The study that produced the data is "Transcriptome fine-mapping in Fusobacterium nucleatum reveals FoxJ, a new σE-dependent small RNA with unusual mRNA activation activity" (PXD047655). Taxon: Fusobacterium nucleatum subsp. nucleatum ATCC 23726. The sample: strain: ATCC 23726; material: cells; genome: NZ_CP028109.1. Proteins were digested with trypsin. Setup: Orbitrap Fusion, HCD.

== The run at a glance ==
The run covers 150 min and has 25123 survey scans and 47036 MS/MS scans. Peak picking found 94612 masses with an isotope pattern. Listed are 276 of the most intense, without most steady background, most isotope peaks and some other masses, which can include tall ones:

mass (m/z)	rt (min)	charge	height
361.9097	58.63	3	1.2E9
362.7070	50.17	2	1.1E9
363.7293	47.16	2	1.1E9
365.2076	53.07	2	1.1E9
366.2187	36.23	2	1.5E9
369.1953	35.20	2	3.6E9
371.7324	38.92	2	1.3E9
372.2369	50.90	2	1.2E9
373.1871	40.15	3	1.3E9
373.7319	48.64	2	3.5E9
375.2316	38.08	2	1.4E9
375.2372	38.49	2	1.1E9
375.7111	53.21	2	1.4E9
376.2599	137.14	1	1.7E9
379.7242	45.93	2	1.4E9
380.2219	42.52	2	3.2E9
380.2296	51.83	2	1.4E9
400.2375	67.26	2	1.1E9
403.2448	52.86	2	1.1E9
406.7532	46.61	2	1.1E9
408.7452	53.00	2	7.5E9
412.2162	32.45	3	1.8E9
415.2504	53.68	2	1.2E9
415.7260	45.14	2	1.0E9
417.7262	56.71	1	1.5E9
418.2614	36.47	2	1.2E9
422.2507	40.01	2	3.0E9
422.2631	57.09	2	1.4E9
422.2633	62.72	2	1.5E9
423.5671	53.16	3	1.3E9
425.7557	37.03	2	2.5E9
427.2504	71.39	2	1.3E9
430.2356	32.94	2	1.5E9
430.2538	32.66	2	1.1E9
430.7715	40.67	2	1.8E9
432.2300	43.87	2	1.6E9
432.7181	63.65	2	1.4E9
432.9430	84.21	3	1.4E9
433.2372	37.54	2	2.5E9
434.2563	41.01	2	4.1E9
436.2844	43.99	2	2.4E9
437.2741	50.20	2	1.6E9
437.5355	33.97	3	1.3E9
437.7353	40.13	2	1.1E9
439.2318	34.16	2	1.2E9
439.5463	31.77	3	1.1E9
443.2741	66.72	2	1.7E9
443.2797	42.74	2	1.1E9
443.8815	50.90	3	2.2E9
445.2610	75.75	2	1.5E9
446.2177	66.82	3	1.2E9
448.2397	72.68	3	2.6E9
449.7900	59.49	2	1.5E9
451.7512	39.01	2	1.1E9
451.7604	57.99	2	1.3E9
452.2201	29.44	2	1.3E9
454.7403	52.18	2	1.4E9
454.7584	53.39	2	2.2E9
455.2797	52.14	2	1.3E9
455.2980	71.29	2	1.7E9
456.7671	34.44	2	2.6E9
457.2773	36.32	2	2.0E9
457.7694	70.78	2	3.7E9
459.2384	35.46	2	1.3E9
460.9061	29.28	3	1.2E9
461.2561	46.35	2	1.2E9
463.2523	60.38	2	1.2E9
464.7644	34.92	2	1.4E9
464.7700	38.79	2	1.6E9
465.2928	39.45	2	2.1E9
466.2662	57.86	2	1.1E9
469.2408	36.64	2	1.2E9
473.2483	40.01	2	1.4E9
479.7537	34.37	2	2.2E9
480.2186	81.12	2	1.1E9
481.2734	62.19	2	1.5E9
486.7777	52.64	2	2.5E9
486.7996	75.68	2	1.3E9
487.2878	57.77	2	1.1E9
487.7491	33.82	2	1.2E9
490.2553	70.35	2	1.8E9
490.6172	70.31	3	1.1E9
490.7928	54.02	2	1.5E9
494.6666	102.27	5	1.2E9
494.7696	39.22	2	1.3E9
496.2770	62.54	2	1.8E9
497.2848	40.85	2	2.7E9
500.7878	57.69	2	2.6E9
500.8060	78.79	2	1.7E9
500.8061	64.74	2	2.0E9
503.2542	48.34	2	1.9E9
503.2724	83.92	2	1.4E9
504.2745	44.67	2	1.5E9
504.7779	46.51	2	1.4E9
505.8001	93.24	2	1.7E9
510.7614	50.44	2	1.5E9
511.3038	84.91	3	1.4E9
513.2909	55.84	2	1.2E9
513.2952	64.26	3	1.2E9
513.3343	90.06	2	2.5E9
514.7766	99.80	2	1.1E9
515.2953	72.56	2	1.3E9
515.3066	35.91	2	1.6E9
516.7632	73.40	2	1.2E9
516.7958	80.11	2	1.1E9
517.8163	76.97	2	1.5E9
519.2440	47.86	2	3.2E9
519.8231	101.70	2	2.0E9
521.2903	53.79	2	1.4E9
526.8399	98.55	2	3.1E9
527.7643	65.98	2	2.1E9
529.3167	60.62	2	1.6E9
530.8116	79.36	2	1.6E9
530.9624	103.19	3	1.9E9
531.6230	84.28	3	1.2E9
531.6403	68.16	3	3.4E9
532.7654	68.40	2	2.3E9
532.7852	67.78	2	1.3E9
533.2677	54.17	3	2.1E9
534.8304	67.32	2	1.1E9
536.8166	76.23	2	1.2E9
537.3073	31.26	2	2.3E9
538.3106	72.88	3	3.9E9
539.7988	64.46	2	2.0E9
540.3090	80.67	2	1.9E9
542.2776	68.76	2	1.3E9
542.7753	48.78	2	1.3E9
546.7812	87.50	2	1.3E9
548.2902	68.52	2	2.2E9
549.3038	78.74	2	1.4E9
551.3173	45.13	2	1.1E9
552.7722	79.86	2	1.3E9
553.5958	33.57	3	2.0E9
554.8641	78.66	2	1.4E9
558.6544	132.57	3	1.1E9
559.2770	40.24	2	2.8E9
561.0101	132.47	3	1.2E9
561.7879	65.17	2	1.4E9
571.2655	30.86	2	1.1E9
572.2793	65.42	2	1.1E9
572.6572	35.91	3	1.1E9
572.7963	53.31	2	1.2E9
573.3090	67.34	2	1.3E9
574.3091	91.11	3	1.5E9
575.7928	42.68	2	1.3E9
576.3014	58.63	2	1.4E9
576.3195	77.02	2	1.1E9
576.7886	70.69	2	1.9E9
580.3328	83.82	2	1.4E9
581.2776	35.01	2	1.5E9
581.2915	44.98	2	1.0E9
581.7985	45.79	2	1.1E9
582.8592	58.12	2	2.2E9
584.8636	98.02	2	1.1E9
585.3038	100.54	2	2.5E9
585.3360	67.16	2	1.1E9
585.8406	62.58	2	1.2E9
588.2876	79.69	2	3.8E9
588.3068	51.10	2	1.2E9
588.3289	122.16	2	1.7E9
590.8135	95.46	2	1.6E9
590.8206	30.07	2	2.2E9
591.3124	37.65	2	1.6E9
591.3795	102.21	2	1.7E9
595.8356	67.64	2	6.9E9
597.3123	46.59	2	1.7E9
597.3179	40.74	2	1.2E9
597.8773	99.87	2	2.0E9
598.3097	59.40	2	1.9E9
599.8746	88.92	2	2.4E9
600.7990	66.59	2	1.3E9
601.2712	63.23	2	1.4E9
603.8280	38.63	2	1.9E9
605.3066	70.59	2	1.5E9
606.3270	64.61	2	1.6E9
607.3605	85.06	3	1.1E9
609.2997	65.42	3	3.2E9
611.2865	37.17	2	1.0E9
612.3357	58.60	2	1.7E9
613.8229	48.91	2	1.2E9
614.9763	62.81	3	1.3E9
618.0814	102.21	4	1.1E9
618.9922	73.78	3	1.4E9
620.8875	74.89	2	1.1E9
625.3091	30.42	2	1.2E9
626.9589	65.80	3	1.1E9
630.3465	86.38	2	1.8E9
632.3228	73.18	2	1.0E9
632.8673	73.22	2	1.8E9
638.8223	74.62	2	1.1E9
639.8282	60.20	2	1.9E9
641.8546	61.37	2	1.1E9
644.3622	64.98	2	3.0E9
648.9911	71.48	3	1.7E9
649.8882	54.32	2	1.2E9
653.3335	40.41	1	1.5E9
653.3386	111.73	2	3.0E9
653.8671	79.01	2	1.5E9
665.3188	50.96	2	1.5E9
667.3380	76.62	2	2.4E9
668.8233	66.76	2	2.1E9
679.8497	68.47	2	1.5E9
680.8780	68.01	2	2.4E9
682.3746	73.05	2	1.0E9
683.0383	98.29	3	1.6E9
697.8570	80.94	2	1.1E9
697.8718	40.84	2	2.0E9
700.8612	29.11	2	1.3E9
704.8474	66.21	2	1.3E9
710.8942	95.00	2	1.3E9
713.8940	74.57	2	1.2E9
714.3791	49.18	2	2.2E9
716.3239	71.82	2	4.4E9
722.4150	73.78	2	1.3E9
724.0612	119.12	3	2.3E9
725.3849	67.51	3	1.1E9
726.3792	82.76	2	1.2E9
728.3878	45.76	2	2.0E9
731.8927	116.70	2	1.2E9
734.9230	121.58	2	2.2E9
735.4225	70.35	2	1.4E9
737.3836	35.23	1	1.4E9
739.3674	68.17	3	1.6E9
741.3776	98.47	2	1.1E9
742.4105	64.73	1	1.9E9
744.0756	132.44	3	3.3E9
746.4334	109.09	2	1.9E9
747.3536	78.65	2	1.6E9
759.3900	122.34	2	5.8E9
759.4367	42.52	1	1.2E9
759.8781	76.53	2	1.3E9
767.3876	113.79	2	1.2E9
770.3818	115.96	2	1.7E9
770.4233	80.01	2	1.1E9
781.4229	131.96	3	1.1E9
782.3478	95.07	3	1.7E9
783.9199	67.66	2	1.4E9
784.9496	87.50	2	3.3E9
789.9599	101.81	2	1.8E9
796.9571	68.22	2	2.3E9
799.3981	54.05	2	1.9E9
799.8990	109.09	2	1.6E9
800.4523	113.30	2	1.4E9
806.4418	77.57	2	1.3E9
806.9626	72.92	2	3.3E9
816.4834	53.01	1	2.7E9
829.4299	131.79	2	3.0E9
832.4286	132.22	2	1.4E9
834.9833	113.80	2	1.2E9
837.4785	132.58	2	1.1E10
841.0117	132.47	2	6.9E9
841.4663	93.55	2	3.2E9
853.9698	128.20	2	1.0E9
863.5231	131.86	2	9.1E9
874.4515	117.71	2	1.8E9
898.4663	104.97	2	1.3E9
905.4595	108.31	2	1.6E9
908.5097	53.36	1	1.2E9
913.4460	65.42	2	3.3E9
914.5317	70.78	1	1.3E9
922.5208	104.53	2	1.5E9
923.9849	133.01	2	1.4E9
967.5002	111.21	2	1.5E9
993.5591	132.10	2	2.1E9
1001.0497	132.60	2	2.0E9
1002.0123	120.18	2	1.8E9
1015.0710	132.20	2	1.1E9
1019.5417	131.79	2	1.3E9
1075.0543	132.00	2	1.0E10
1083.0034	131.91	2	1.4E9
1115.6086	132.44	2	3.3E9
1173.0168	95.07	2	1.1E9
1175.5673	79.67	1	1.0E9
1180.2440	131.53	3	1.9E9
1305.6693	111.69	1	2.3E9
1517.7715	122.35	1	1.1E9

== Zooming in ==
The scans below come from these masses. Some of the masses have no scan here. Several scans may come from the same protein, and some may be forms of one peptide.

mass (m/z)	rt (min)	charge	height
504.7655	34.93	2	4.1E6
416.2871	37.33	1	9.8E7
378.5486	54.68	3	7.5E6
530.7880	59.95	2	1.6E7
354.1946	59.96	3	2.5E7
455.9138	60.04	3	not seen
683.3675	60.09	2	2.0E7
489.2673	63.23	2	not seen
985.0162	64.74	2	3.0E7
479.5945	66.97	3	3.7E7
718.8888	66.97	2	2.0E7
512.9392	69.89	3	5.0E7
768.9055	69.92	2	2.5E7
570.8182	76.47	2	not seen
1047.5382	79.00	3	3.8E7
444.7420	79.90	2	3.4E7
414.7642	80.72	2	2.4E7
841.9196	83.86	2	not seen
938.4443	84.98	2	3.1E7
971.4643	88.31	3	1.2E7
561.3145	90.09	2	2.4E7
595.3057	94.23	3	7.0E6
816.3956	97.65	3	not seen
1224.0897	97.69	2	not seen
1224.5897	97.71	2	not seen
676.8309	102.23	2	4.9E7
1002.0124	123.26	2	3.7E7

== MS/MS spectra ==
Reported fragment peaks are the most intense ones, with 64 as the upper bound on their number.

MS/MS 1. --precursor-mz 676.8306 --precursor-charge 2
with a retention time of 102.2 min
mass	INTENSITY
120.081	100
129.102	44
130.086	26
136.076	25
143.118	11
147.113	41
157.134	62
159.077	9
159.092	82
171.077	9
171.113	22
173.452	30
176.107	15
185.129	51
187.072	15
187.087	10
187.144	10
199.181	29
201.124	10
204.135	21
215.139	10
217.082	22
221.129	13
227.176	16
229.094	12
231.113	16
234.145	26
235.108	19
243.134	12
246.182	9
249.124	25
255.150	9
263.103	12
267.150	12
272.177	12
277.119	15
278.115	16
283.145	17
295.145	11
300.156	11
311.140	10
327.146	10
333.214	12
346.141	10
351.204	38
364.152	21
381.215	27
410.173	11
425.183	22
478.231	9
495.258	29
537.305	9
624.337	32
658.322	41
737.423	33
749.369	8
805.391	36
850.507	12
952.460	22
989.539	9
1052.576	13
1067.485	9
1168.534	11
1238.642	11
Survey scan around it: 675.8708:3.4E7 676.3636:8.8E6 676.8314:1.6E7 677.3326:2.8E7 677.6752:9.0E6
Hits:
- LATDFFYNFSK, probability 0.99
From: Galactose-1-phosphate uridylyltransferase (galT, Q8RHC9)
Peak labels: 120.081 [F immonium] | 157.134 [a2] | 185.129 [b2] | 129.102 [y1-H2O] | 658.322 [y5] | 147.113 [y1] | 805.391 [y6] | 495.258 [y4] | 381.215 [y3] | 234.145 [y2] | 130.086 [y1-NH3] | 136.076 [Y immonium] | 952.460 [y7] | 425.183 [int. FYN] | 364.152 [int. TDF] | 1168.534 [y9] | 410.173 [int. DFF] | 346.141 [int. TDF-H2O] | 1067.485 [y8] | 478.231 [y4-NH3]
Another precursor seems to contribute: IGENSIISSVFGK [z=2] - 171.113 [b2] | 204.135 [y2] | 300.156 [b3] | 351.204 [y3] | 537.305 [y5] | 624.337 [y6] | 737.423 [y7] | 850.507 [y8]

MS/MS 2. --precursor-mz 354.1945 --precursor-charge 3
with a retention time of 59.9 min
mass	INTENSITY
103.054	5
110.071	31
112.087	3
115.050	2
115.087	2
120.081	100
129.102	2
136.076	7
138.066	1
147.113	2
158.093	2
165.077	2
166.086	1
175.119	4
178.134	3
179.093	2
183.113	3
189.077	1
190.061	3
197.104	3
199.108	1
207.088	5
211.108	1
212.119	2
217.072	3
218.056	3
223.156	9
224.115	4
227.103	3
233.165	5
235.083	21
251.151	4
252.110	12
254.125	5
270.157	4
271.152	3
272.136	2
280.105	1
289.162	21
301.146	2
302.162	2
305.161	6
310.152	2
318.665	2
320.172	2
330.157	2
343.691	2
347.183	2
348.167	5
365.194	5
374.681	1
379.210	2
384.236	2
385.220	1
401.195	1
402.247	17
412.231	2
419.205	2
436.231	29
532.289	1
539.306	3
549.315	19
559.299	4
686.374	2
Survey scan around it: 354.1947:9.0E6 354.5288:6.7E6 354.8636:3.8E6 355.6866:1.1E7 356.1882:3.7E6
Hits:
- FINHIGGRF, probability 0.99
From: Galactose-1-phosphate uridylyltransferase (galT, Q8RHC9)
Peak labels: 120.081 [F immonium] | 110.071 [H immonium] | 436.231 [y4] | 549.315 [y5] | 252.110 [int. NH] | 223.156 [int. HI-CO] | 305.161 [y2-NH3] | 233.165 [a2] | 365.194 [int. INH] | 251.151 [int. HI] | 224.115 [int. NH-CO] | 112.087 [R-NH3 immonium] | 271.152 [int. GGR] | 686.374 [y6] | 115.050 [int. GG] | 343.691 [y6²⁺] | 384.236 [int. IGGR] | 419.205 [y4-NH3] | 379.210 [y3] | 532.289 [y5-NH3] | 166.086 [y1]

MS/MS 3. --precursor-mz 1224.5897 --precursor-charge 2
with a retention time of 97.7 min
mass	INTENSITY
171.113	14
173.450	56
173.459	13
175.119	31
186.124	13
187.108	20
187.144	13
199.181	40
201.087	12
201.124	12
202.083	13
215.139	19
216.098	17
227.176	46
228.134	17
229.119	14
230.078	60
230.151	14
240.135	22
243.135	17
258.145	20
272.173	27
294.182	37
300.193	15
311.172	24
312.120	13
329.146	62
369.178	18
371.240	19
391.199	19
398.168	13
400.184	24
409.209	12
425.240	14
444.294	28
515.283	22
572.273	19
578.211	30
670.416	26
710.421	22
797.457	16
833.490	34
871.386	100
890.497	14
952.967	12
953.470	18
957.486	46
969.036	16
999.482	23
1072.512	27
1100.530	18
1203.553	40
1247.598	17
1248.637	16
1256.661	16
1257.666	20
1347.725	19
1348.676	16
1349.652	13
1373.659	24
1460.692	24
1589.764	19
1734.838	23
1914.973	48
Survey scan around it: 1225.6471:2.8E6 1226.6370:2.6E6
Hits:
- NDVAENTIELTFTKPSDYDFK picked at isotope +1, probability 0.98
From: Oxidoreductase NAD-binding domain protein (HMPREF0397_1719, D5RET4)
Peak labels: 871.386 [y7] | 329.146 [b3] | 230.078 [b2] | 294.182 [y2] | 578.211 [int. PSDYD] | 400.184 [b4] | 999.482 [y8] | 391.199 [y3-H2O] | 572.273 [y4] | 1100.530 [y9] | 1247.598 [y10] | 312.120 [b3-NH3] | 202.083 [a2] | 409.209 [y3]

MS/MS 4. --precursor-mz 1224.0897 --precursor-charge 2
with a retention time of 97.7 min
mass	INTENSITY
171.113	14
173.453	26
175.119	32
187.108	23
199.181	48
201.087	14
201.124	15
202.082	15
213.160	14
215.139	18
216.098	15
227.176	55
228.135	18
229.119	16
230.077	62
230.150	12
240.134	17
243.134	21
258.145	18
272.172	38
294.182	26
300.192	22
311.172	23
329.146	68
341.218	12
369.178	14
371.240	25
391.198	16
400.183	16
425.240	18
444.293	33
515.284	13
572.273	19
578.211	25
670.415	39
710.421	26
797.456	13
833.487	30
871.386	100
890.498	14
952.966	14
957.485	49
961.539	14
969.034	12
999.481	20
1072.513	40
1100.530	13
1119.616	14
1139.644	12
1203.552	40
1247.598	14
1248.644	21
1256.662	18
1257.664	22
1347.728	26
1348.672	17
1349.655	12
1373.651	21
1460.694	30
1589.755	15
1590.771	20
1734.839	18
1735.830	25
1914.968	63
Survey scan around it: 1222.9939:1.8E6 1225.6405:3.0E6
Hits:
- NDVAENTIELTFTKPSDYDFK, probability 0.99
From: Oxidoreductase NAD-binding domain protein (HMPREF0397_1719, D5RET4)
Peak labels: 871.386 [y7] | 329.146 [b3] | 230.077 [b2] | 294.182 [y2] | 578.211 [int. PSDYD] | 1590.771 [y13] | 999.481 [y8] | 572.273 [y4] | 391.198 [y3-H2O] | 400.183 [b4] | 202.082 [a2] | 1247.598 [y10] | 1100.530 [y9]

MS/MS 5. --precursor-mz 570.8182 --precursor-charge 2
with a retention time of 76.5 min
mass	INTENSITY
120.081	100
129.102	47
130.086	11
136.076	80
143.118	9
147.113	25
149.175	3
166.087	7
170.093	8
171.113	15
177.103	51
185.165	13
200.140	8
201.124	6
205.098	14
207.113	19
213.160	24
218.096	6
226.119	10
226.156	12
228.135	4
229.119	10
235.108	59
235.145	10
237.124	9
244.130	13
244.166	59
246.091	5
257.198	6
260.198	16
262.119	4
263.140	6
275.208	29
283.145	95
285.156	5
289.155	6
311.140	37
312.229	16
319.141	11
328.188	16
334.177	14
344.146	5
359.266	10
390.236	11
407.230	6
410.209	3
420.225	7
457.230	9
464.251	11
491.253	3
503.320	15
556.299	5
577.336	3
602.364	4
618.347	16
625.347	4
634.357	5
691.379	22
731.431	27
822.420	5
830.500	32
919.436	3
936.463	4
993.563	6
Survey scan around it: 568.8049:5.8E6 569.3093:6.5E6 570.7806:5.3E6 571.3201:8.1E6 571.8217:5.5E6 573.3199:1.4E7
Hits:
- FYVLDLDKK, probability 0.99
From: L,D-transpeptidase catalytic domain protein (HMPREF0397_0575, D5RBJ0)
Peak labels: 120.081 [F immonium] | 283.145 [a2] | 136.076 [Y immonium] | 129.102 [y1-H2O] | 311.140 [b2] | 830.500 [y7] | 275.208 [y2] | 731.431 [y6] | 147.113 [y1] | 213.160 [int. VL] | 328.188 [int. VLD] | 618.347 [y5] | 503.320 [y4] | 185.165 [int. VL-CO] | 244.130 [int. DK] | 390.236 [y3] | 130.086 [y1-NH3] | 229.119 [int. LD] | 235.145 [int. YV-CO] | 457.230 [int. LDLD] | 993.563 [y8] | 263.140 [int. YV] | 201.124 [int. LD-CO] | 257.198 [y2-H2O] | 344.146 [int. DLD] | 491.253 [int. YVLD] | 410.209 [b3]
Another precursor seems to contribute: GFNMGGIGYPK [z=2] - 205.098 [b2] | 244.166 [y2] | 319.141 [b3] | 407.230 [y3] | 464.251 [y4] | 577.336 [y5] | 634.357 [y6] | 691.379 [y7] | 822.420 [y8] | 936.463 [y9]

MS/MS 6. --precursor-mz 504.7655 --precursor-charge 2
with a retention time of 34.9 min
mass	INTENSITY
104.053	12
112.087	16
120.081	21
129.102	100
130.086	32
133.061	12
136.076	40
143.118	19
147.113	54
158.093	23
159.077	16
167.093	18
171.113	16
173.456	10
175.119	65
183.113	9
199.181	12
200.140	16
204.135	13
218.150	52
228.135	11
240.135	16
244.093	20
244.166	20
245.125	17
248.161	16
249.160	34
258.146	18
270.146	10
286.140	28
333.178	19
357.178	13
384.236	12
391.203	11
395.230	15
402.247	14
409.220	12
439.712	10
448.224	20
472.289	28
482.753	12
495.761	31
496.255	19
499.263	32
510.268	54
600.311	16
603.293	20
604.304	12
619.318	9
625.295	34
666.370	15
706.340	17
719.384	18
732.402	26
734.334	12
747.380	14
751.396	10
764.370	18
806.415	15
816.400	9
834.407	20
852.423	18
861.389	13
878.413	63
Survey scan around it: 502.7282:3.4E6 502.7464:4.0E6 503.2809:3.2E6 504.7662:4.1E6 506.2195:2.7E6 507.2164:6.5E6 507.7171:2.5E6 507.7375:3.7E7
Hits:
- INRDTFSR, probability 0.99
From: Galactose-1-phosphate uridylyltransferase (galT, Q8RHC9)
Peak labels: 175.119 [y1] | 878.413 [y7-NH3] | 510.268 [y4] | 625.295 [y5] | 499.263 [b4] | 495.761 [precursor-H2O²⁺] | 158.093 [y1-NH3] | 120.081 [F immonium] | 834.407 [b7] | 448.224 [y7²⁺] | 496.255 [precursor-NH3²⁺] | 764.370 [y6-NH3] | 719.384 [a6] | 245.125 [y2-NH3] | 112.087 [R-NH3 immonium] | 200.140 [a2] | 600.311 [b5] | 806.415 [a7] | 747.380 [b6] | 409.220 [y3] | 384.236 [b3] | 228.135 [b2] | 391.203 [y6²⁺] | 439.712 [y7-NH3²⁺] | 816.400 [b7-H2O]

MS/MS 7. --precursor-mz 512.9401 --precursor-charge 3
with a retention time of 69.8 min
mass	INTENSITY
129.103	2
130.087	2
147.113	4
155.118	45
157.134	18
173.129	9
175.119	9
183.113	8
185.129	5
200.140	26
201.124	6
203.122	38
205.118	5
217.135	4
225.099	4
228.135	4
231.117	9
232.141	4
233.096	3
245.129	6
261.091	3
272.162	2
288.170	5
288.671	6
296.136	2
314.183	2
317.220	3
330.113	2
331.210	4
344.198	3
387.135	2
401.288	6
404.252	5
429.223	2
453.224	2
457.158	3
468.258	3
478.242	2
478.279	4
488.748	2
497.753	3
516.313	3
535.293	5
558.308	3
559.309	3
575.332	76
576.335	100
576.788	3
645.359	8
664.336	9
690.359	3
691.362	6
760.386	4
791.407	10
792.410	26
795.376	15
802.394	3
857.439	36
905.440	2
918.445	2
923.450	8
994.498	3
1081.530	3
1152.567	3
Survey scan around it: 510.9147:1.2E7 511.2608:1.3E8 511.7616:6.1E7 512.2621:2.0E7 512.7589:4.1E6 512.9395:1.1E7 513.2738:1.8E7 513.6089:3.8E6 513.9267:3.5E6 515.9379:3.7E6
Hits:
- ALSIASHPDEDILR, probability 0.99
From: Oxidoreductase NAD-binding domain protein (HMPREF0397_1719, D5RET4)
Peak labels: 857.439 [y7] | 157.134 [a2] | 175.119 [y1] | 645.359 [y5] | 401.288 [y3] | 185.129 [b2] | 760.386 [y6] | 994.498 [y8] | 497.753 [y8²⁺] | 1152.567 [y10] | 1081.530 [y9] | 516.313 [y4] | 576.788 [y10²⁺] | 272.162 [b3] | 429.223 [y7²⁺] | 488.748 [y8-H2O²⁺]
Another precursor seems to contribute: NLMEMSGIK [z=2] - 147.113 [y1] | 228.135 [b2] | 317.220 [y3] | 404.252 [y4] | 535.293 [y5] | 664.336 [y6] | 795.376 [y7]

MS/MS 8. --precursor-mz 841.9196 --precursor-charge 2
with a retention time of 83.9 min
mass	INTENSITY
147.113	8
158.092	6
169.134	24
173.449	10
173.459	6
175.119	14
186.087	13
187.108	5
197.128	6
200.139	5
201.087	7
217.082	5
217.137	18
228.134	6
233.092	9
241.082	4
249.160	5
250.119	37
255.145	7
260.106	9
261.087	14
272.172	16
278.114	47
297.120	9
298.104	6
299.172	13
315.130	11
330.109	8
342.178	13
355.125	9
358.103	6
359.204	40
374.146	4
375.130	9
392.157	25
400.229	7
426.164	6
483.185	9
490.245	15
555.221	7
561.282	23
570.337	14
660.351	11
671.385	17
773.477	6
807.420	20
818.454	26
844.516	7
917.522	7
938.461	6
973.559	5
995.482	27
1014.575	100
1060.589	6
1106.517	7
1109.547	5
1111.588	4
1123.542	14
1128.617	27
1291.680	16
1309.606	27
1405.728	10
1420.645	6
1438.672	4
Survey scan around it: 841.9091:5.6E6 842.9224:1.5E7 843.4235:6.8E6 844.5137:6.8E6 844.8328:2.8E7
Hits:
- NYNYNPVFTGIQPR, probability 0.99
From: Oxidoreductase NAD-binding domain protein (HMPREF0397_1719, D5RET4)
Peak labels: 1014.575 [y9] | 278.114 [b2] | 250.119 [a2] | 1128.617 [y10] | 818.454 [y7] | 392.157 [b3] | 169.134 [int. PV-CO] | 671.385 [y6] | 1291.680 [y11] | 272.172 [y2] | 175.119 [y1] | 261.087 [b2-NH3] | 570.337 [y5] | 299.172 [int. GIQ] | 1405.728 [y12] | 260.106 [b2-H2O] | 375.130 [b3-NH3] | 255.145 [y2-NH3] | 917.522 [y8] | 400.229 [y3] | 555.221 [b4] | 158.092 [y1-NH3] | 197.128 [int. PV] | 1111.588 [y10-NH3] | 374.146 [b3-H2O]
Another precursor seems to contribute: LMQGEQGMFVAMPSR [z=2] - 359.204 [y3] | 490.245 [y4] | 561.282 [y5] | 660.351 [y6] | 807.420 [y7] | 938.461 [y8] | 995.482 [y9] | 1123.542 [y10] | 1309.606 [y12] | 1420.645 [b13]

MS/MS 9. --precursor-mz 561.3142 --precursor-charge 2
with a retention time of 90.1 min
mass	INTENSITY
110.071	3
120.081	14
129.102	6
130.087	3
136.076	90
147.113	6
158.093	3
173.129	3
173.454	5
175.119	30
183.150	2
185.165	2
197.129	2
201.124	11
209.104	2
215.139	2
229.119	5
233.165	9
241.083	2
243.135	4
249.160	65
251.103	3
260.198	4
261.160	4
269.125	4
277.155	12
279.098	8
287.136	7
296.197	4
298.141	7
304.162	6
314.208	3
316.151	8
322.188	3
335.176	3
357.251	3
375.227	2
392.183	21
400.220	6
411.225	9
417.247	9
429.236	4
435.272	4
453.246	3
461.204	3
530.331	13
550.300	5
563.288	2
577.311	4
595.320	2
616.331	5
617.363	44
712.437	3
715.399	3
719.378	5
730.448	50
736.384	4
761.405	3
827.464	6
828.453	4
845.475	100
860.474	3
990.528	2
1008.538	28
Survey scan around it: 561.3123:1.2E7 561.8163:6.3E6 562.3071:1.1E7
Hits:
- LYDLSLIER, probability 0.70
- IYDLSLIER, probability 0.30
These differ only by I and L, which have the same mass.
From: Oxidoreductase NAD-binding domain protein (HMPREF0397_1719, D5RET4)
Peak labels (first sequence): 845.475 [y7] | 136.076 [Y immonium] | 249.160 [a2] | 730.448 [y6] | 617.363 [y5] | 175.119 [y1] | 1008.538 [y8] | 392.183 [b3] | 530.331 [y4] | 277.155 [b2] | 201.124 [int. LS] | 417.247 [y3] | 279.098 [int. YD] | 316.151 [int. DLS] | 298.141 [int. DLS-H2O] | 287.136 [y2-NH3] | 304.162 [y2] | 400.220 [y3-NH3] | 827.464 [y7-H2O] | 229.119 [int. DL] | 429.236 [int. DLSL] | 296.197 [int. LSL-H2O] | 828.453 [y7-NH3] | 243.135 [int. IE] | 314.208 [int. LSL] | 173.129 [int. LS-CO] | 712.437 [y6-H2O] | 251.103 [int. YD-CO] | 158.093 [y1-NH3] | 215.139 [int. IE-CO] | 990.528 [y8-H2O]

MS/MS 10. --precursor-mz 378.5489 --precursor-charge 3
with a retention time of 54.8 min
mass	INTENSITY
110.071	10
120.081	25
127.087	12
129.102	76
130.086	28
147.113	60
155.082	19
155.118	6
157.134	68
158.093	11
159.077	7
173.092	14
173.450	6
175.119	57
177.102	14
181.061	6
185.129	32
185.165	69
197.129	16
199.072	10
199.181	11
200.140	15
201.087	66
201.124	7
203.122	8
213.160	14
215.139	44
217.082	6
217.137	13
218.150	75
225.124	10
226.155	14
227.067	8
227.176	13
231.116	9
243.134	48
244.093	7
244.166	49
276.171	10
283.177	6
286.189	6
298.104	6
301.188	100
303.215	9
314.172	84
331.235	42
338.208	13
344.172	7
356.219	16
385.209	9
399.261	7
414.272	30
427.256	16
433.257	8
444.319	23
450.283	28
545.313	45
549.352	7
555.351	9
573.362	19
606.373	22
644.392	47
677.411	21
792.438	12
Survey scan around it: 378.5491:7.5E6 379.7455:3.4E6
Hits:
- VLEDAGVFKR, probability 0.99
From: Galactose-1-phosphate uridylyltransferase (galT, Q8RHC9)
Peak labels: 185.165 [a2] | 175.119 [y1] | 450.283 [y3] | 120.081 [F immonium] | 606.373 [y5] | 677.411 [y6] | 213.160 [b2] | 792.438 [y7] | 158.093 [y1-NH3] | 303.215 [y2] | 433.257 [y3-NH3] | 549.352 [y4] | 286.189 [y2-NH3]

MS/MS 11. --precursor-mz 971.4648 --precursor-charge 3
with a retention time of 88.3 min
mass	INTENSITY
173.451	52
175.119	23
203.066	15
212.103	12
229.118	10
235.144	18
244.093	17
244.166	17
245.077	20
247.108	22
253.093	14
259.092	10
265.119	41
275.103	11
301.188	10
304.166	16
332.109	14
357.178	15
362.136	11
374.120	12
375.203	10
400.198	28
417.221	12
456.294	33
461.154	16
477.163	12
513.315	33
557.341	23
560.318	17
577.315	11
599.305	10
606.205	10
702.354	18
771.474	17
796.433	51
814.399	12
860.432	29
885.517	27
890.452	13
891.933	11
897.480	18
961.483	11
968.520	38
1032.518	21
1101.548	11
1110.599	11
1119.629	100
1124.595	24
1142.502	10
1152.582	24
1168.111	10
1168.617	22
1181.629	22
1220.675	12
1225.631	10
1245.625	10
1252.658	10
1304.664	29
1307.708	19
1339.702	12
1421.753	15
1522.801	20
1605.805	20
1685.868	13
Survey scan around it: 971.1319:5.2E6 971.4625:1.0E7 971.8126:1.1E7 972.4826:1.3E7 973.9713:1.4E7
Hits:
- EYSDEEVGVFAYTNSTPHNTITPIAR picked at isotope +1, probability 0.90
From: Galactose-1-phosphate uridylyltransferase (galT, Q8RHC9)
Peak labels: 1119.629 [y10] | 265.119 [a2] | 456.294 [y4] | 885.517 [y8] | 557.341 [y5] | 175.119 [y1] | 1522.801 [y14] | 1307.708 [y12] | 560.318 [y10²⁺] | 771.474 [y7] | 461.154 [int. SDEE] | 304.166 [int. GVF] | 1421.753 [y13] | 332.109 [int. SDE] | 1685.868 [y15] | 1220.675 [y11] | 477.163 [b4-H2O] | 374.120 [int. DEE] | 362.136 [b3-H2O] | 275.103 [b2-H2O] | 375.203 [int. GVFA] | 606.205 [b5-H2O]

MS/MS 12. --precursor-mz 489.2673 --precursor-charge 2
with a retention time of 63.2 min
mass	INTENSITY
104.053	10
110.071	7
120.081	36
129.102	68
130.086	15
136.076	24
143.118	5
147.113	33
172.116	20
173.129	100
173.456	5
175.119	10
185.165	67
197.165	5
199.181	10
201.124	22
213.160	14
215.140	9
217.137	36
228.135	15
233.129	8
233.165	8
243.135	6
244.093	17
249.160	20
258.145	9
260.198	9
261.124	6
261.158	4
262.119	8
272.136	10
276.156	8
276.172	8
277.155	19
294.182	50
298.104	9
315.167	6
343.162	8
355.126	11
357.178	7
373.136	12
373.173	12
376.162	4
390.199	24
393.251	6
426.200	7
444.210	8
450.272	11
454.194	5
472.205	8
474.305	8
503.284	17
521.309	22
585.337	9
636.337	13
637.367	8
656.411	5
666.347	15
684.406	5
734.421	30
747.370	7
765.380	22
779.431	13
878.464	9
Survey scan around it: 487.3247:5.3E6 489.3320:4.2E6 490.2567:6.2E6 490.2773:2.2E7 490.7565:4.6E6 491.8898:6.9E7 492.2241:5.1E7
Against scan 10, the neutral mass is about 156.10 Da lighter. The peaks in common include that scan's b2. Moved by the same mass: that scan's y2 to 147.113 (y1 here), y3 to 294.182 (y2 here), y4 to 393.251 (y3 here), y5 to 450.272 (y4 here), y6 to 521.309 (y5 here).
Hits:
- VLEDAGVFK, probability 0.99
From: Galactose-1-phosphate uridylyltransferase (galT, Q8RHC9)
Peak labels: 129.102 [y1-H2O] | 185.165 [a2] | 294.182 [y2] | 120.081 [F immonium] | 147.113 [y1] | 521.309 [y5] | 765.380 [y7] | 277.155 [y2-NH3] | 244.093 [int. DAG] | 228.135 [int. AGV] | 666.347 [b7-H2O] | 130.086 [y1-NH3] | 213.160 [b2] | 636.337 [y6] | 373.136 [int. EDAG] | 450.272 [y4] | 878.464 [y8] | 343.162 [int. DAGV] | 276.172 [y2-H2O] | 747.370 [y7-H2O] | 393.251 [y3] | 261.158 [y5²⁺]

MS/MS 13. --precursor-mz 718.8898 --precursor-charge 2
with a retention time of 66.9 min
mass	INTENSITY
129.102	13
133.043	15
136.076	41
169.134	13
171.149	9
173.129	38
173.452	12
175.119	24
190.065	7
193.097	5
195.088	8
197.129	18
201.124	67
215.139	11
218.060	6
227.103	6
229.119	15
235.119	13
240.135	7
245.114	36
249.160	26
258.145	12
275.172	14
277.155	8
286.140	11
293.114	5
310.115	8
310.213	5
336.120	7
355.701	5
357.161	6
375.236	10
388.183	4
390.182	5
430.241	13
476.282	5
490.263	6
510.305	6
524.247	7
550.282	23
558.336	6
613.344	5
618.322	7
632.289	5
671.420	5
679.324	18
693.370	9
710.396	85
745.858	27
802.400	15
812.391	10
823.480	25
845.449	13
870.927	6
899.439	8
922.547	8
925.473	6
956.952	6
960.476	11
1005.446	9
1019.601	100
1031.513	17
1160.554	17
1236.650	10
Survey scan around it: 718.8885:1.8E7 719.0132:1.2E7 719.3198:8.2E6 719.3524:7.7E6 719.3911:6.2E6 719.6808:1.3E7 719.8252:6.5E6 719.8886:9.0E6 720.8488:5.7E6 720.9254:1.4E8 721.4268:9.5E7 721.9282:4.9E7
Hits:
- SLGC[+57.0215]PVLPHSLTR, probability 0.99
From: L,D-transpeptidase catalytic domain protein (HMPREF0397_0575, D5RBJ0)
Peak labels: 1019.601 [y9] | 710.396 [y6] | 201.124 [b2] | 173.129 [a2] | 823.480 [y7] | 175.119 [y1] | 197.129 [int. PV] | 133.043 [C(cam) immonium] | 235.119 [int. PH] | 169.134 [int. PV-CO] | 258.145 [b3] | 215.139 [int. LT] | 1236.650 [y11] | 693.370 [y6-NH3] | 922.547 [y8] | 240.135 [b3-H2O] | 190.065 [int. GC[+57.0215]-CO] | 357.161 [int. C[+57.0215]PV] | 218.060 [int. GC[+57.0215]] | 510.305 [y9²⁺] | 476.282 [y4] | 355.701 [y6²⁺] | 613.344 [y5] | 310.213 [int. PVL]

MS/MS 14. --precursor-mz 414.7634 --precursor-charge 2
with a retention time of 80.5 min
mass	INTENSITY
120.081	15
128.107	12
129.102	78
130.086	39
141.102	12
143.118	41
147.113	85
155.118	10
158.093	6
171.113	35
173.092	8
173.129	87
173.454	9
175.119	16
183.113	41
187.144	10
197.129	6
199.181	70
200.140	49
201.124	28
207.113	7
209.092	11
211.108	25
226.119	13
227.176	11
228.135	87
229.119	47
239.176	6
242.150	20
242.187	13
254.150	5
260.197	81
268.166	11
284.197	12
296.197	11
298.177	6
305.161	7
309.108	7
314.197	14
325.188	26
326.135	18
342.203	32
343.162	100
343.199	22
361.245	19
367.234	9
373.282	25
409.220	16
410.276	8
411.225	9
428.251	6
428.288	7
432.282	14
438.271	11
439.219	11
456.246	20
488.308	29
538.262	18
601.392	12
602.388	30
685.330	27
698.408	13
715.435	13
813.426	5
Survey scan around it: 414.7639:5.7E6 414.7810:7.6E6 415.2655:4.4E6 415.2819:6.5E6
Hits:
- INIDLLK, probability 0.95
From: Oxidoreductase NAD-binding domain protein (HMPREF0397_1719, D5RET4)
Peak labels: 343.162 [int. NID] | 228.135 [b2] | 147.113 [y1] | 260.197 [y2] | 129.102 [y1-H2O] | 200.140 [a2] | 130.086 [y1-NH3] | 342.203 [int. IDL] | 488.308 [y4] | 373.282 [y3] | 211.108 [b2-NH3] | 456.246 [b4] | 242.187 [y2-H2O] | 715.435 [y6] | 698.408 [y6-NH3] | 601.392 [y5] | 439.219 [b4-NH3] | 428.251 [a4]

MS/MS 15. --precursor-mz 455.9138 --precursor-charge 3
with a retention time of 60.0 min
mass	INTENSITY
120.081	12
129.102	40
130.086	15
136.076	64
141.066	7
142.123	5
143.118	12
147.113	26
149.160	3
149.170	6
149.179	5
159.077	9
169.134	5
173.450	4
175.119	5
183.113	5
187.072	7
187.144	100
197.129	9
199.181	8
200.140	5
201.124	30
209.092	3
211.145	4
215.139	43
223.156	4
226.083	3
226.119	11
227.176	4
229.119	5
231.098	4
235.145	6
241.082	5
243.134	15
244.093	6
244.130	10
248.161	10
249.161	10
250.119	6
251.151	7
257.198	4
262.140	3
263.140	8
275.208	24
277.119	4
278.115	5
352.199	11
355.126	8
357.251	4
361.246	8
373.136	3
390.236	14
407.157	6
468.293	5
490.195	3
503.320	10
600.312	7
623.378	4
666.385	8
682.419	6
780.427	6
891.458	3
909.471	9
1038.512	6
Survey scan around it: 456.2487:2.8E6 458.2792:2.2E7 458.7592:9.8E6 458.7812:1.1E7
Hits:
- TLLEENYIDKK, probability 0.99
From: Oxidoreductase NAD-binding domain protein (HMPREF0397_1719, D5RET4)
Peak labels: 187.144 [a2] | 136.076 [Y immonium] | 215.139 [b2] | 129.102 [y1-H2O] | 201.124 [int. ID-CO] | 147.113 [y1] | 275.208 [y2] | 130.086 [y1-NH3] | 243.134 [int. LE] | 390.236 [y3] | 244.130 [int. DK] | 503.320 [y4] | 909.471 [y7] | 197.129 [b2-H2O] | 199.181 [int. LL-CO] | 355.126 [int. EEN-H2O] | 666.385 [y5] | 1038.512 [y8] | 250.119 [int. NY-CO] | 780.427 [y6] | 407.157 [int. ENY] | 244.093 [int. EN] | 278.115 [int. NY] | 229.119 [int. ID] | 257.198 [y2-H2O] | 227.176 [int. LL] | 891.458 [y7-H2O] | 226.083 [int. EN-H2O] | 373.136 [int. EEN]

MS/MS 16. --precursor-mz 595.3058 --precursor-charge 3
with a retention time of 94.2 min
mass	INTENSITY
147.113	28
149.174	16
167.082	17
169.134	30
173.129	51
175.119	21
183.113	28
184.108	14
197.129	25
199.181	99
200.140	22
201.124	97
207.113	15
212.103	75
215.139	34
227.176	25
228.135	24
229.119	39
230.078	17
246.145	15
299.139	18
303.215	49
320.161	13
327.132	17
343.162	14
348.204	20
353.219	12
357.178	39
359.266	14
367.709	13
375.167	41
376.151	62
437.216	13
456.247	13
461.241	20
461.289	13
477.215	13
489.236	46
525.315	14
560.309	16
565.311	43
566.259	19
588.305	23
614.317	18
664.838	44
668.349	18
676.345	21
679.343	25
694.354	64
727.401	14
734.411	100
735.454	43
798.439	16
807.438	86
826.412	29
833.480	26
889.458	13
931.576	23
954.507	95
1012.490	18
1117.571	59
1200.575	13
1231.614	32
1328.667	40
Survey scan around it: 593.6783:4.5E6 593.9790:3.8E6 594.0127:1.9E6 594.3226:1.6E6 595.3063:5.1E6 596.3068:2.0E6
Hits:
- ILNDPNYFLEFDRK, probability 0.99
From: Uncharacterized protein (HMPREF0397_0104, D5RA69)
Peak labels: 199.181 [a2] | 954.507 [y7] | 807.438 [y6] | 694.354 [y5] | 1117.571 [y8] | 303.215 [y2] | 664.838 [y10²⁺] | 565.311 [y4] | 375.167 [int. PNY] | 1328.667 [y10] | 1231.614 [y9] | 147.113 [y1] | 227.176 [b2] | 676.345 [y5-H2O] | 327.132 [int. NDP] | 343.162 [int. LND] | 456.247 [b4]

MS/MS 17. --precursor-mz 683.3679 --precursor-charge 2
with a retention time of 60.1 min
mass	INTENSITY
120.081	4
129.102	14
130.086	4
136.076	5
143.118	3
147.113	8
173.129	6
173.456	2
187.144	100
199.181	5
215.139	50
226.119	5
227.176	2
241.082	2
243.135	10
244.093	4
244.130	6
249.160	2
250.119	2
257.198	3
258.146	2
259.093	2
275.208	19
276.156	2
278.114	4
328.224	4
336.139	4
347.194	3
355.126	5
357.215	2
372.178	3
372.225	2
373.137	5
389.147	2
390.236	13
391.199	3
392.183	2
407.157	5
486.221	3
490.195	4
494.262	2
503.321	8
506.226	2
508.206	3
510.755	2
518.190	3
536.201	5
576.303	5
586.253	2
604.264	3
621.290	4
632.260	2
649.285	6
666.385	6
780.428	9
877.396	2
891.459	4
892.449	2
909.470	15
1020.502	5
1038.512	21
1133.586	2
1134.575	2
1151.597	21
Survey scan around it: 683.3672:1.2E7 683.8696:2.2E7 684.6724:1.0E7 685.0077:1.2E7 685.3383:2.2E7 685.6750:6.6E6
Same neutral mass as scan 15, at another charge and at about the same time. Shared peaks include scan 15's y1, y2, y3, y4, y5, y6, y7 and y8.
Hits:
- TLLEENYIDKK, probability 0.99
From: Oxidoreductase NAD-binding domain protein (HMPREF0397_1719, D5RET4)
Peak labels: 187.144 [a2] | 215.139 [b2] | 1151.597 [y9] | 1038.512 [y8] | 275.208 [y2] | 909.470 [y7] | 129.102 [y1-H2O] | 390.236 [y3] | 243.135 [int. LE] | 780.428 [y6] | 147.113 [y1] | 503.321 [y4] | 666.385 [y5] | 244.130 [int. DK] | 536.201 [int. EENY] | 355.126 [int. EEN-H2O] | 1020.502 [y8-H2O] | 373.137 [int. EEN] | 407.157 [int. ENY] | 576.303 [y9²⁺] | 199.181 [int. LL-CO] | 136.076 [Y immonium] | 328.224 [b3] | 278.114 [int. NY] | 130.086 [y1-NH3] | 891.459 [y7-H2O] | 244.093 [int. EN] | 391.199 [int. NYI] | 486.221 [int. LEEN] | 372.178 [int. LEE] | 257.198 [y2-H2O] | 389.147 [int. ENY-H2O] | 250.119 [int. NY-CO] | 372.225 [y3-H2O] | 227.176 [int. LL] | 259.093 [int. EE] | 892.449 [y7-NH3] | 510.755 [y8-H2O²⁺] | 1134.575 [y9-NH3] | 506.226 [int. NYID] | 1133.586 [y9-H2O] | 392.183 [int. YID] | 357.215 [int. IDK] | 241.082 [int. EE-H2O]

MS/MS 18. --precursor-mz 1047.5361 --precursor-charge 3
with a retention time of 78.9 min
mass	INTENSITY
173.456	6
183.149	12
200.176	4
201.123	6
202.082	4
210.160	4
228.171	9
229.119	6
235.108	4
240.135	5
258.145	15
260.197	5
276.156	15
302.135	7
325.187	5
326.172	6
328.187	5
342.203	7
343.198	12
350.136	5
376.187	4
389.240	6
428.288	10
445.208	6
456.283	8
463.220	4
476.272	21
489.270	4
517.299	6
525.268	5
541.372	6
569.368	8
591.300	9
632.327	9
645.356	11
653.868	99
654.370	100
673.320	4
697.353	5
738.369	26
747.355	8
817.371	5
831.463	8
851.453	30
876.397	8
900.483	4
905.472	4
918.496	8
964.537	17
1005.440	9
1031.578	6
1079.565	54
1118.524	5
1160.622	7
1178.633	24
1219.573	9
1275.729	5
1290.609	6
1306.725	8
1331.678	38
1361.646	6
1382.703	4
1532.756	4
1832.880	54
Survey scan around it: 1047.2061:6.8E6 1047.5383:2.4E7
Hits: no confident match

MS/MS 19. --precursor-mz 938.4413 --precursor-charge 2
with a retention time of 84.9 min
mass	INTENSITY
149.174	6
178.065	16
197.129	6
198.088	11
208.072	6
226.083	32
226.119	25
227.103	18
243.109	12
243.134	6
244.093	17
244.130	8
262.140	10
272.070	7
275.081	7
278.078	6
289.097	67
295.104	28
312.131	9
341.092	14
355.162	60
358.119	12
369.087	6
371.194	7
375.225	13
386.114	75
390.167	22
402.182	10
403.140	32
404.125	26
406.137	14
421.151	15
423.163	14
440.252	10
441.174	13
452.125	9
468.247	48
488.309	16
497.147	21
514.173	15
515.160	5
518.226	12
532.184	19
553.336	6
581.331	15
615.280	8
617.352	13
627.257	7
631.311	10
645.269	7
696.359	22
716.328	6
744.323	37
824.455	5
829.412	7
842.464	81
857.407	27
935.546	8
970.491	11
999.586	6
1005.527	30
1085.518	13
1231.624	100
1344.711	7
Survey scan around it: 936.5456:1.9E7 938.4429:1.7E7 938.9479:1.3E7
Hits:
- ENC[+57.0215]QIPEYPQEILDK, probability 0.99
From: Galactose-1-phosphate uridylyltransferase (galT, Q8RHC9)
Peak labels: 1231.624 [y10] | 842.464 [y7] | 386.114 [b3-H2O] | 289.097 [int. C[+57.0215]Q] | 355.162 [int. PQE] | 468.247 [int. QIPE] | 744.323 [int. PEYPQE] | 403.140 [int. NC[+57.0215]Q] | 226.083 [b2-H2O] | 1005.527 [y8] | 404.125 [b3] | 226.119 [int. PQ] | 696.359 [int. PQEILD] | 390.167 [int. PEY] | 532.184 [b4] | 227.103 [int. PE] | 244.093 [b2] | 488.309 [y4] | 581.331 [int. PQEIL] | 514.173 [b4-H2O] | 617.352 [y5] | 375.225 [y3] | 518.226 [int. EYPQ] | 262.140 [y2] | 402.182 [int. C[+57.0215]QI] | 615.280 [int. PEYPQ] | 244.130 [y2-H2O] | 627.257 [b5-H2O] | 275.081 [int. NC[+57.0215]] | 1344.711 [y11] | 371.194 [int. QEI] | 645.269 [b5] | 243.134 [int. EI] | 824.455 [y7-H2O] | 515.160 [b4-NH3]

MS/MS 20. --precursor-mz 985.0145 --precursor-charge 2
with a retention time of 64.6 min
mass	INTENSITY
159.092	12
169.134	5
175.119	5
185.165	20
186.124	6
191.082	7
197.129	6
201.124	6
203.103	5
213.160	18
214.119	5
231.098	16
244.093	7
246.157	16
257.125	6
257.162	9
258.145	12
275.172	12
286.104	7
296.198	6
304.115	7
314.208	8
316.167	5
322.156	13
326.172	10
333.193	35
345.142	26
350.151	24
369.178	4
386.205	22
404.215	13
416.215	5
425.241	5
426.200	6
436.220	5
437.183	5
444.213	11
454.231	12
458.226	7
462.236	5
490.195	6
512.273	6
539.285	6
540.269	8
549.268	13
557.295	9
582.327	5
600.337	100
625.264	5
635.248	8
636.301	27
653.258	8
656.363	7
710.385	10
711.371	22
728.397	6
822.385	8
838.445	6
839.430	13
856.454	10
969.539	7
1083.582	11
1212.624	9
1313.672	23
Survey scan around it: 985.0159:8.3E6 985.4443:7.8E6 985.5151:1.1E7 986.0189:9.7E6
Hits:
- LVTENVTENIQQPVEQK, probability 0.99
From: L,D-transpeptidase catalytic domain protein (HMPREF0397_0575, D5RBJ0)
Peak labels: 600.337 [y5] | 345.142 [int. TEN] | 1313.672 [y11] | 386.205 [y3-H2O] | 711.371 [y6-NH3] | 185.165 [a2] | 213.160 [b2] | 231.098 [int. TE] | 839.430 [y7-NH3] | 404.215 [y3] | 258.145 [y2-NH3] | 275.172 [y2] | 454.231 [int. QPVE] | 1083.582 [y9] | 444.213 [int. VTEN] | 326.172 [int. PVE] | 710.385 [y6-H2O] | 856.454 [y7] | 557.295 [b5] | 1212.624 [y10] | 257.162 [y2-H2O] | 540.269 [b5-NH3] | 314.208 [b3] | 656.363 [b6] | 969.539 [y8] | 244.093 [int. EN] | 458.226 [int. TENI] | 296.198 [b3-H2O] | 186.124 [int. NV-CO] | 728.397 [y6] | 197.129 [int. PV] | 539.285 [b5-H2O] | 257.125 [int. QQ] | 201.124 [int. VT] | 838.445 [y7-H2O] | 425.241 [b4-H2O] | 582.327 [y5-H2O] | 203.103 [int. TE-CO] | 214.119 [int. NV] | 169.134 [int. PV-CO]

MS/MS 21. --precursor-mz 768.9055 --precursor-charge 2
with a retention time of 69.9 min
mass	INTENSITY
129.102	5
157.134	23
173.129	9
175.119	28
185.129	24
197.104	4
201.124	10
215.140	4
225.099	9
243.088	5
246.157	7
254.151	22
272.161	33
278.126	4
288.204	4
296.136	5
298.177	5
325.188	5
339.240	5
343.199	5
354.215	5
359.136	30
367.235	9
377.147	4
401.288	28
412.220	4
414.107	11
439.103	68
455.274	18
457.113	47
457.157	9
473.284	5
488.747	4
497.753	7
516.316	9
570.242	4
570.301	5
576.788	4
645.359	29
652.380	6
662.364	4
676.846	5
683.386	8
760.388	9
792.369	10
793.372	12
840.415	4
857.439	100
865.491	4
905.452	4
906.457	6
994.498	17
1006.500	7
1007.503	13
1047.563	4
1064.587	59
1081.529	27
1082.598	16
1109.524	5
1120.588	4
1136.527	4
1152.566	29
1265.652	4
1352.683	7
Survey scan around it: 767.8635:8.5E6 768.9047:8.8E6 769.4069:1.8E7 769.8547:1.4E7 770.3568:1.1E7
Same neutral mass as scan 7, in a different charge state and at about the same time. Recurring here: scan 7's y5, y6, y7, y8, y8²⁺, y9, y10 and y10²⁺.
Hits:
- ALSIASHPDEDILR, probability 0.99
From: Oxidoreductase NAD-binding domain protein (HMPREF0397_1719, D5RET4)
Peak labels: 857.439 [y7] | 272.161 [b3] | 1152.566 [y10] | 645.359 [y5] | 175.119 [y1] | 401.288 [y3] | 1081.529 [y9] | 185.129 [b2] | 157.134 [a2] | 254.151 [b3-H2O] | 994.498 [y8] | 201.124 [int. LS] | 225.099 [int. SH] | 457.157 [int. PDED] | 516.316 [y4] | 760.388 [y6] | 367.235 [b4-H2O] | 173.129 [int. LS-CO] | 1352.683 [y12] | 497.753 [y8²⁺] | 676.846 [y12²⁺] | 296.136 [int. ASH] | 570.242 [int. PDEDI] | 662.364 [b7-H2O] | 1265.652 [y11] | 840.415 [y7-NH3] | 1136.527 [b11] | 197.104 [int. SH-CO] | 576.788 [y10²⁺] | 488.747 [y8-H2O²⁺] | 278.126 [int. ASH-H2O] | 288.204 [y2]

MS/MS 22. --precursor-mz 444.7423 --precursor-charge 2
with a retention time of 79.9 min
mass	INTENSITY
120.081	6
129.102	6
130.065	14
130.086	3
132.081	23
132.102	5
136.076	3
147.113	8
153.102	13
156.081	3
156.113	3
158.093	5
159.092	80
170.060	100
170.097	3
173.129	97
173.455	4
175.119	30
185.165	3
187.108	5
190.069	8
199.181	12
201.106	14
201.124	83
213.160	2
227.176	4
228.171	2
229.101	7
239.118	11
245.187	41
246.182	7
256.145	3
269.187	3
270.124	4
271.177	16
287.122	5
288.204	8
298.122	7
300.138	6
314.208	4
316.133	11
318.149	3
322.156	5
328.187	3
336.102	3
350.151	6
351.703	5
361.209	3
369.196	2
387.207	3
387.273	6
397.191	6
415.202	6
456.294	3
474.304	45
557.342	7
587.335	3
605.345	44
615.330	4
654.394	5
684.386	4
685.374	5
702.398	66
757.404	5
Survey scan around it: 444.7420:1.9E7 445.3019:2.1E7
Hits:
- WPMSVLR, probability 0.50
- WPMSVIR, probability 0.50
These differ only by I and L, which have the same mass.
From: Galactose-1-phosphate uridylyltransferase (galT, Q8RHC9)
Peak labels (first sequence): 159.092 [W immonium] | 702.398 [y6] | 474.304 [y4] | 605.345 [y5] | 175.119 [y1] | 271.177 [y2-NH3] | 316.133 [int. PMS] | 288.204 [y2] | 298.122 [int. PMS-H2O] | 300.138 [int. MSV-H2O] | 387.273 [y3] | 415.202 [int. PMSV] | 685.374 [y6-NH3] | 158.093 [y1-NH3] | 351.703 [y6²⁺] | 684.386 [y6-H2O] | 318.149 [int. MSV] | 456.294 [y4-H2O] | 587.335 [y5-H2O] | 256.145 [a2]

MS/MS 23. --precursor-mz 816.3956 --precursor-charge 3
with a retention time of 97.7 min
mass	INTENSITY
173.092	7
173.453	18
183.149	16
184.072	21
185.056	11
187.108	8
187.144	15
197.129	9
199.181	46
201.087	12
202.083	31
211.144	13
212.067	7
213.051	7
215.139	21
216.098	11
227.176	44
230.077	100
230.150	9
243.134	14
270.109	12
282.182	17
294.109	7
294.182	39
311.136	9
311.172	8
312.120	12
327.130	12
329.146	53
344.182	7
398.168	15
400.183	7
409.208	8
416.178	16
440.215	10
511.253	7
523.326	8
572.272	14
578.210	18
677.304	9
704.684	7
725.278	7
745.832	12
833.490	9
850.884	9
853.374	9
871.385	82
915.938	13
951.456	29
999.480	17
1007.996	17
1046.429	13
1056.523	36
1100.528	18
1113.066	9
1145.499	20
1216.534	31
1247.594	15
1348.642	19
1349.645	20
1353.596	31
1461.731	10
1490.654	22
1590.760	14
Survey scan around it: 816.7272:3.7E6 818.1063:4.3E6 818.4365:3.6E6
Same neutral mass as scan 4, in a different charge state and at about the same time. The peaks in common include scan 4's b4, y2, y4, y7, y8, y9, y10 and y13.
Hits:
- NDVAENTIELTFTKPSDYDFK, probability 0.99
From: Oxidoreductase NAD-binding domain protein (HMPREF0397_1719, D5RET4)
Peak labels: 230.077 [b2] | 871.385 [y7] | 329.146 [b3] | 294.182 [y2] | 202.083 [a2] | 951.456 [y16-NH3²⁺] | 215.139 [int. TI] | 1349.645 [y11+i] | 1348.642 [y11] | 1100.528 [y9] | 578.210 [int. PSDYD] | 999.480 [y8] | 416.178 [int. AENT] | 1247.594 [y10] | 187.144 [int. TI-CO] | 1590.760 [y13] | 243.134 [int. IE] | 572.272 [y4] | 201.087 [int. AE] | 312.120 [b3-NH3] | 216.098 [int. NT] | 1461.731 [y12] | 853.374 [y7-H2O] | 230.150 [int. TK] | 197.129 [int. TI-H2O] | 311.136 [b3-H2O] | 409.208 [y3] | 344.182 [int. TIE] | 213.051 [b2-NH3] | 212.067 [b2-H2O] | 173.092 [int. AE-CO] | 400.183 [b4] | 725.278 [int. PSDYDF]

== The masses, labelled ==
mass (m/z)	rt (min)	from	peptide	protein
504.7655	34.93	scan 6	INRDTFSR	galT
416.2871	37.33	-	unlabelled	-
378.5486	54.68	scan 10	VLEDAGVFKR	galT
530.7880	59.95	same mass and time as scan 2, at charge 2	FINHIGGRF	galT
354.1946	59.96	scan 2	FINHIGGRF	galT
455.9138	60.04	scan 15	TLLEENYIDKK	Oxidoreductase NAD-binding domain protein (D5RET4)
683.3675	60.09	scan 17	TLLEENYIDKK	Oxidoreductase NAD-binding domain protein (D5RET4)
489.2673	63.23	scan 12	VLEDAGVFK	galT
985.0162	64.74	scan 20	LVTENVTENIQQPVEQK	L,D-transpeptidase catalytic domain protein (D5RBJ0)
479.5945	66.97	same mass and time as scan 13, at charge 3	SLGC[+57.0215]PVLPHSLTR	L,D-transpeptidase catalytic domain protein (D5RBJ0)
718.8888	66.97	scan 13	SLGC[+57.0215]PVLPHSLTR	L,D-transpeptidase catalytic domain protein (D5RBJ0)
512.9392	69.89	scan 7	ALSIASHPDEDILR	Oxidoreductase NAD-binding domain protein (D5RET4)
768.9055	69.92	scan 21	ALSIASHPDEDILR	Oxidoreductase NAD-binding domain protein (D5RET4)
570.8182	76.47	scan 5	FYVLDLDKK	L,D-transpeptidase catalytic domain protein (D5RBJ0)
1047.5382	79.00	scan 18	unlabelled	-
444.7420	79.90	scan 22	WPMSVLR (I or L uncertain)	galT
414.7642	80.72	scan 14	INIDLLK	Oxidoreductase NAD-binding domain protein (D5RET4)
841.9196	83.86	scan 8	NYNYNPVFTGIQPR	Oxidoreductase NAD-binding domain protein (D5RET4)
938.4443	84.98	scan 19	ENC[+57.0215]QIPEYPQEILDK	galT
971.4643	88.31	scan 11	EYSDEEVGVFAYTNSTPHNTITPIAR picked at isotope +1	galT
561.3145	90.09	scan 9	LYDLSLIER (I or L uncertain)	Oxidoreductase NAD-binding domain protein (D5RET4)
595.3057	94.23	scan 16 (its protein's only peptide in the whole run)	ILNDPNYFLEFDRK	Uncharacterized protein (D5RA69) (rests on one peptide)
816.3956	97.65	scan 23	NDVAENTIELTFTKPSDYDFK	Oxidoreductase NAD-binding domain protein (D5RET4)
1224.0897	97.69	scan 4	NDVAENTIELTFTKPSDYDFK	Oxidoreductase NAD-binding domain protein (D5RET4)
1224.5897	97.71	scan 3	NDVAENTIELTFTKPSDYDFK picked at isotope +1	Oxidoreductase NAD-binding domain protein (D5RET4)
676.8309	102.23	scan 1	LATDFFYNFSK	galT
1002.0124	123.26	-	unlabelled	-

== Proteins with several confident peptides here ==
- Scans 1, 2, 6, 10, 11, 12, 19 and 22: 8 peptides of Galactose-1-phosphate uridylyltransferase (galT, Q8RHC9). These scans cover residues 46-60, 110-120, 234-241, 306-312, 334-359, 481-490 and 501-509 of its 509 residues.
- Scans 3, 4, 7, 8, 9, 14, 15, 17, 21 and 23: 6 peptides of Oxidoreductase NAD-binding domain protein (HMPREF0397_1719, D5RET4). These scans cover residues 12-41, 61-74, 168-188 and 213-223 of its 231 residues.
- Scans 5, 13 and 20: 3 peptides of L,D-transpeptidase catalytic domain protein (HMPREF0397_0575, D5RBJ0). These scans cover residues 23-39, 97-105 and 195-207 of its 414 residues.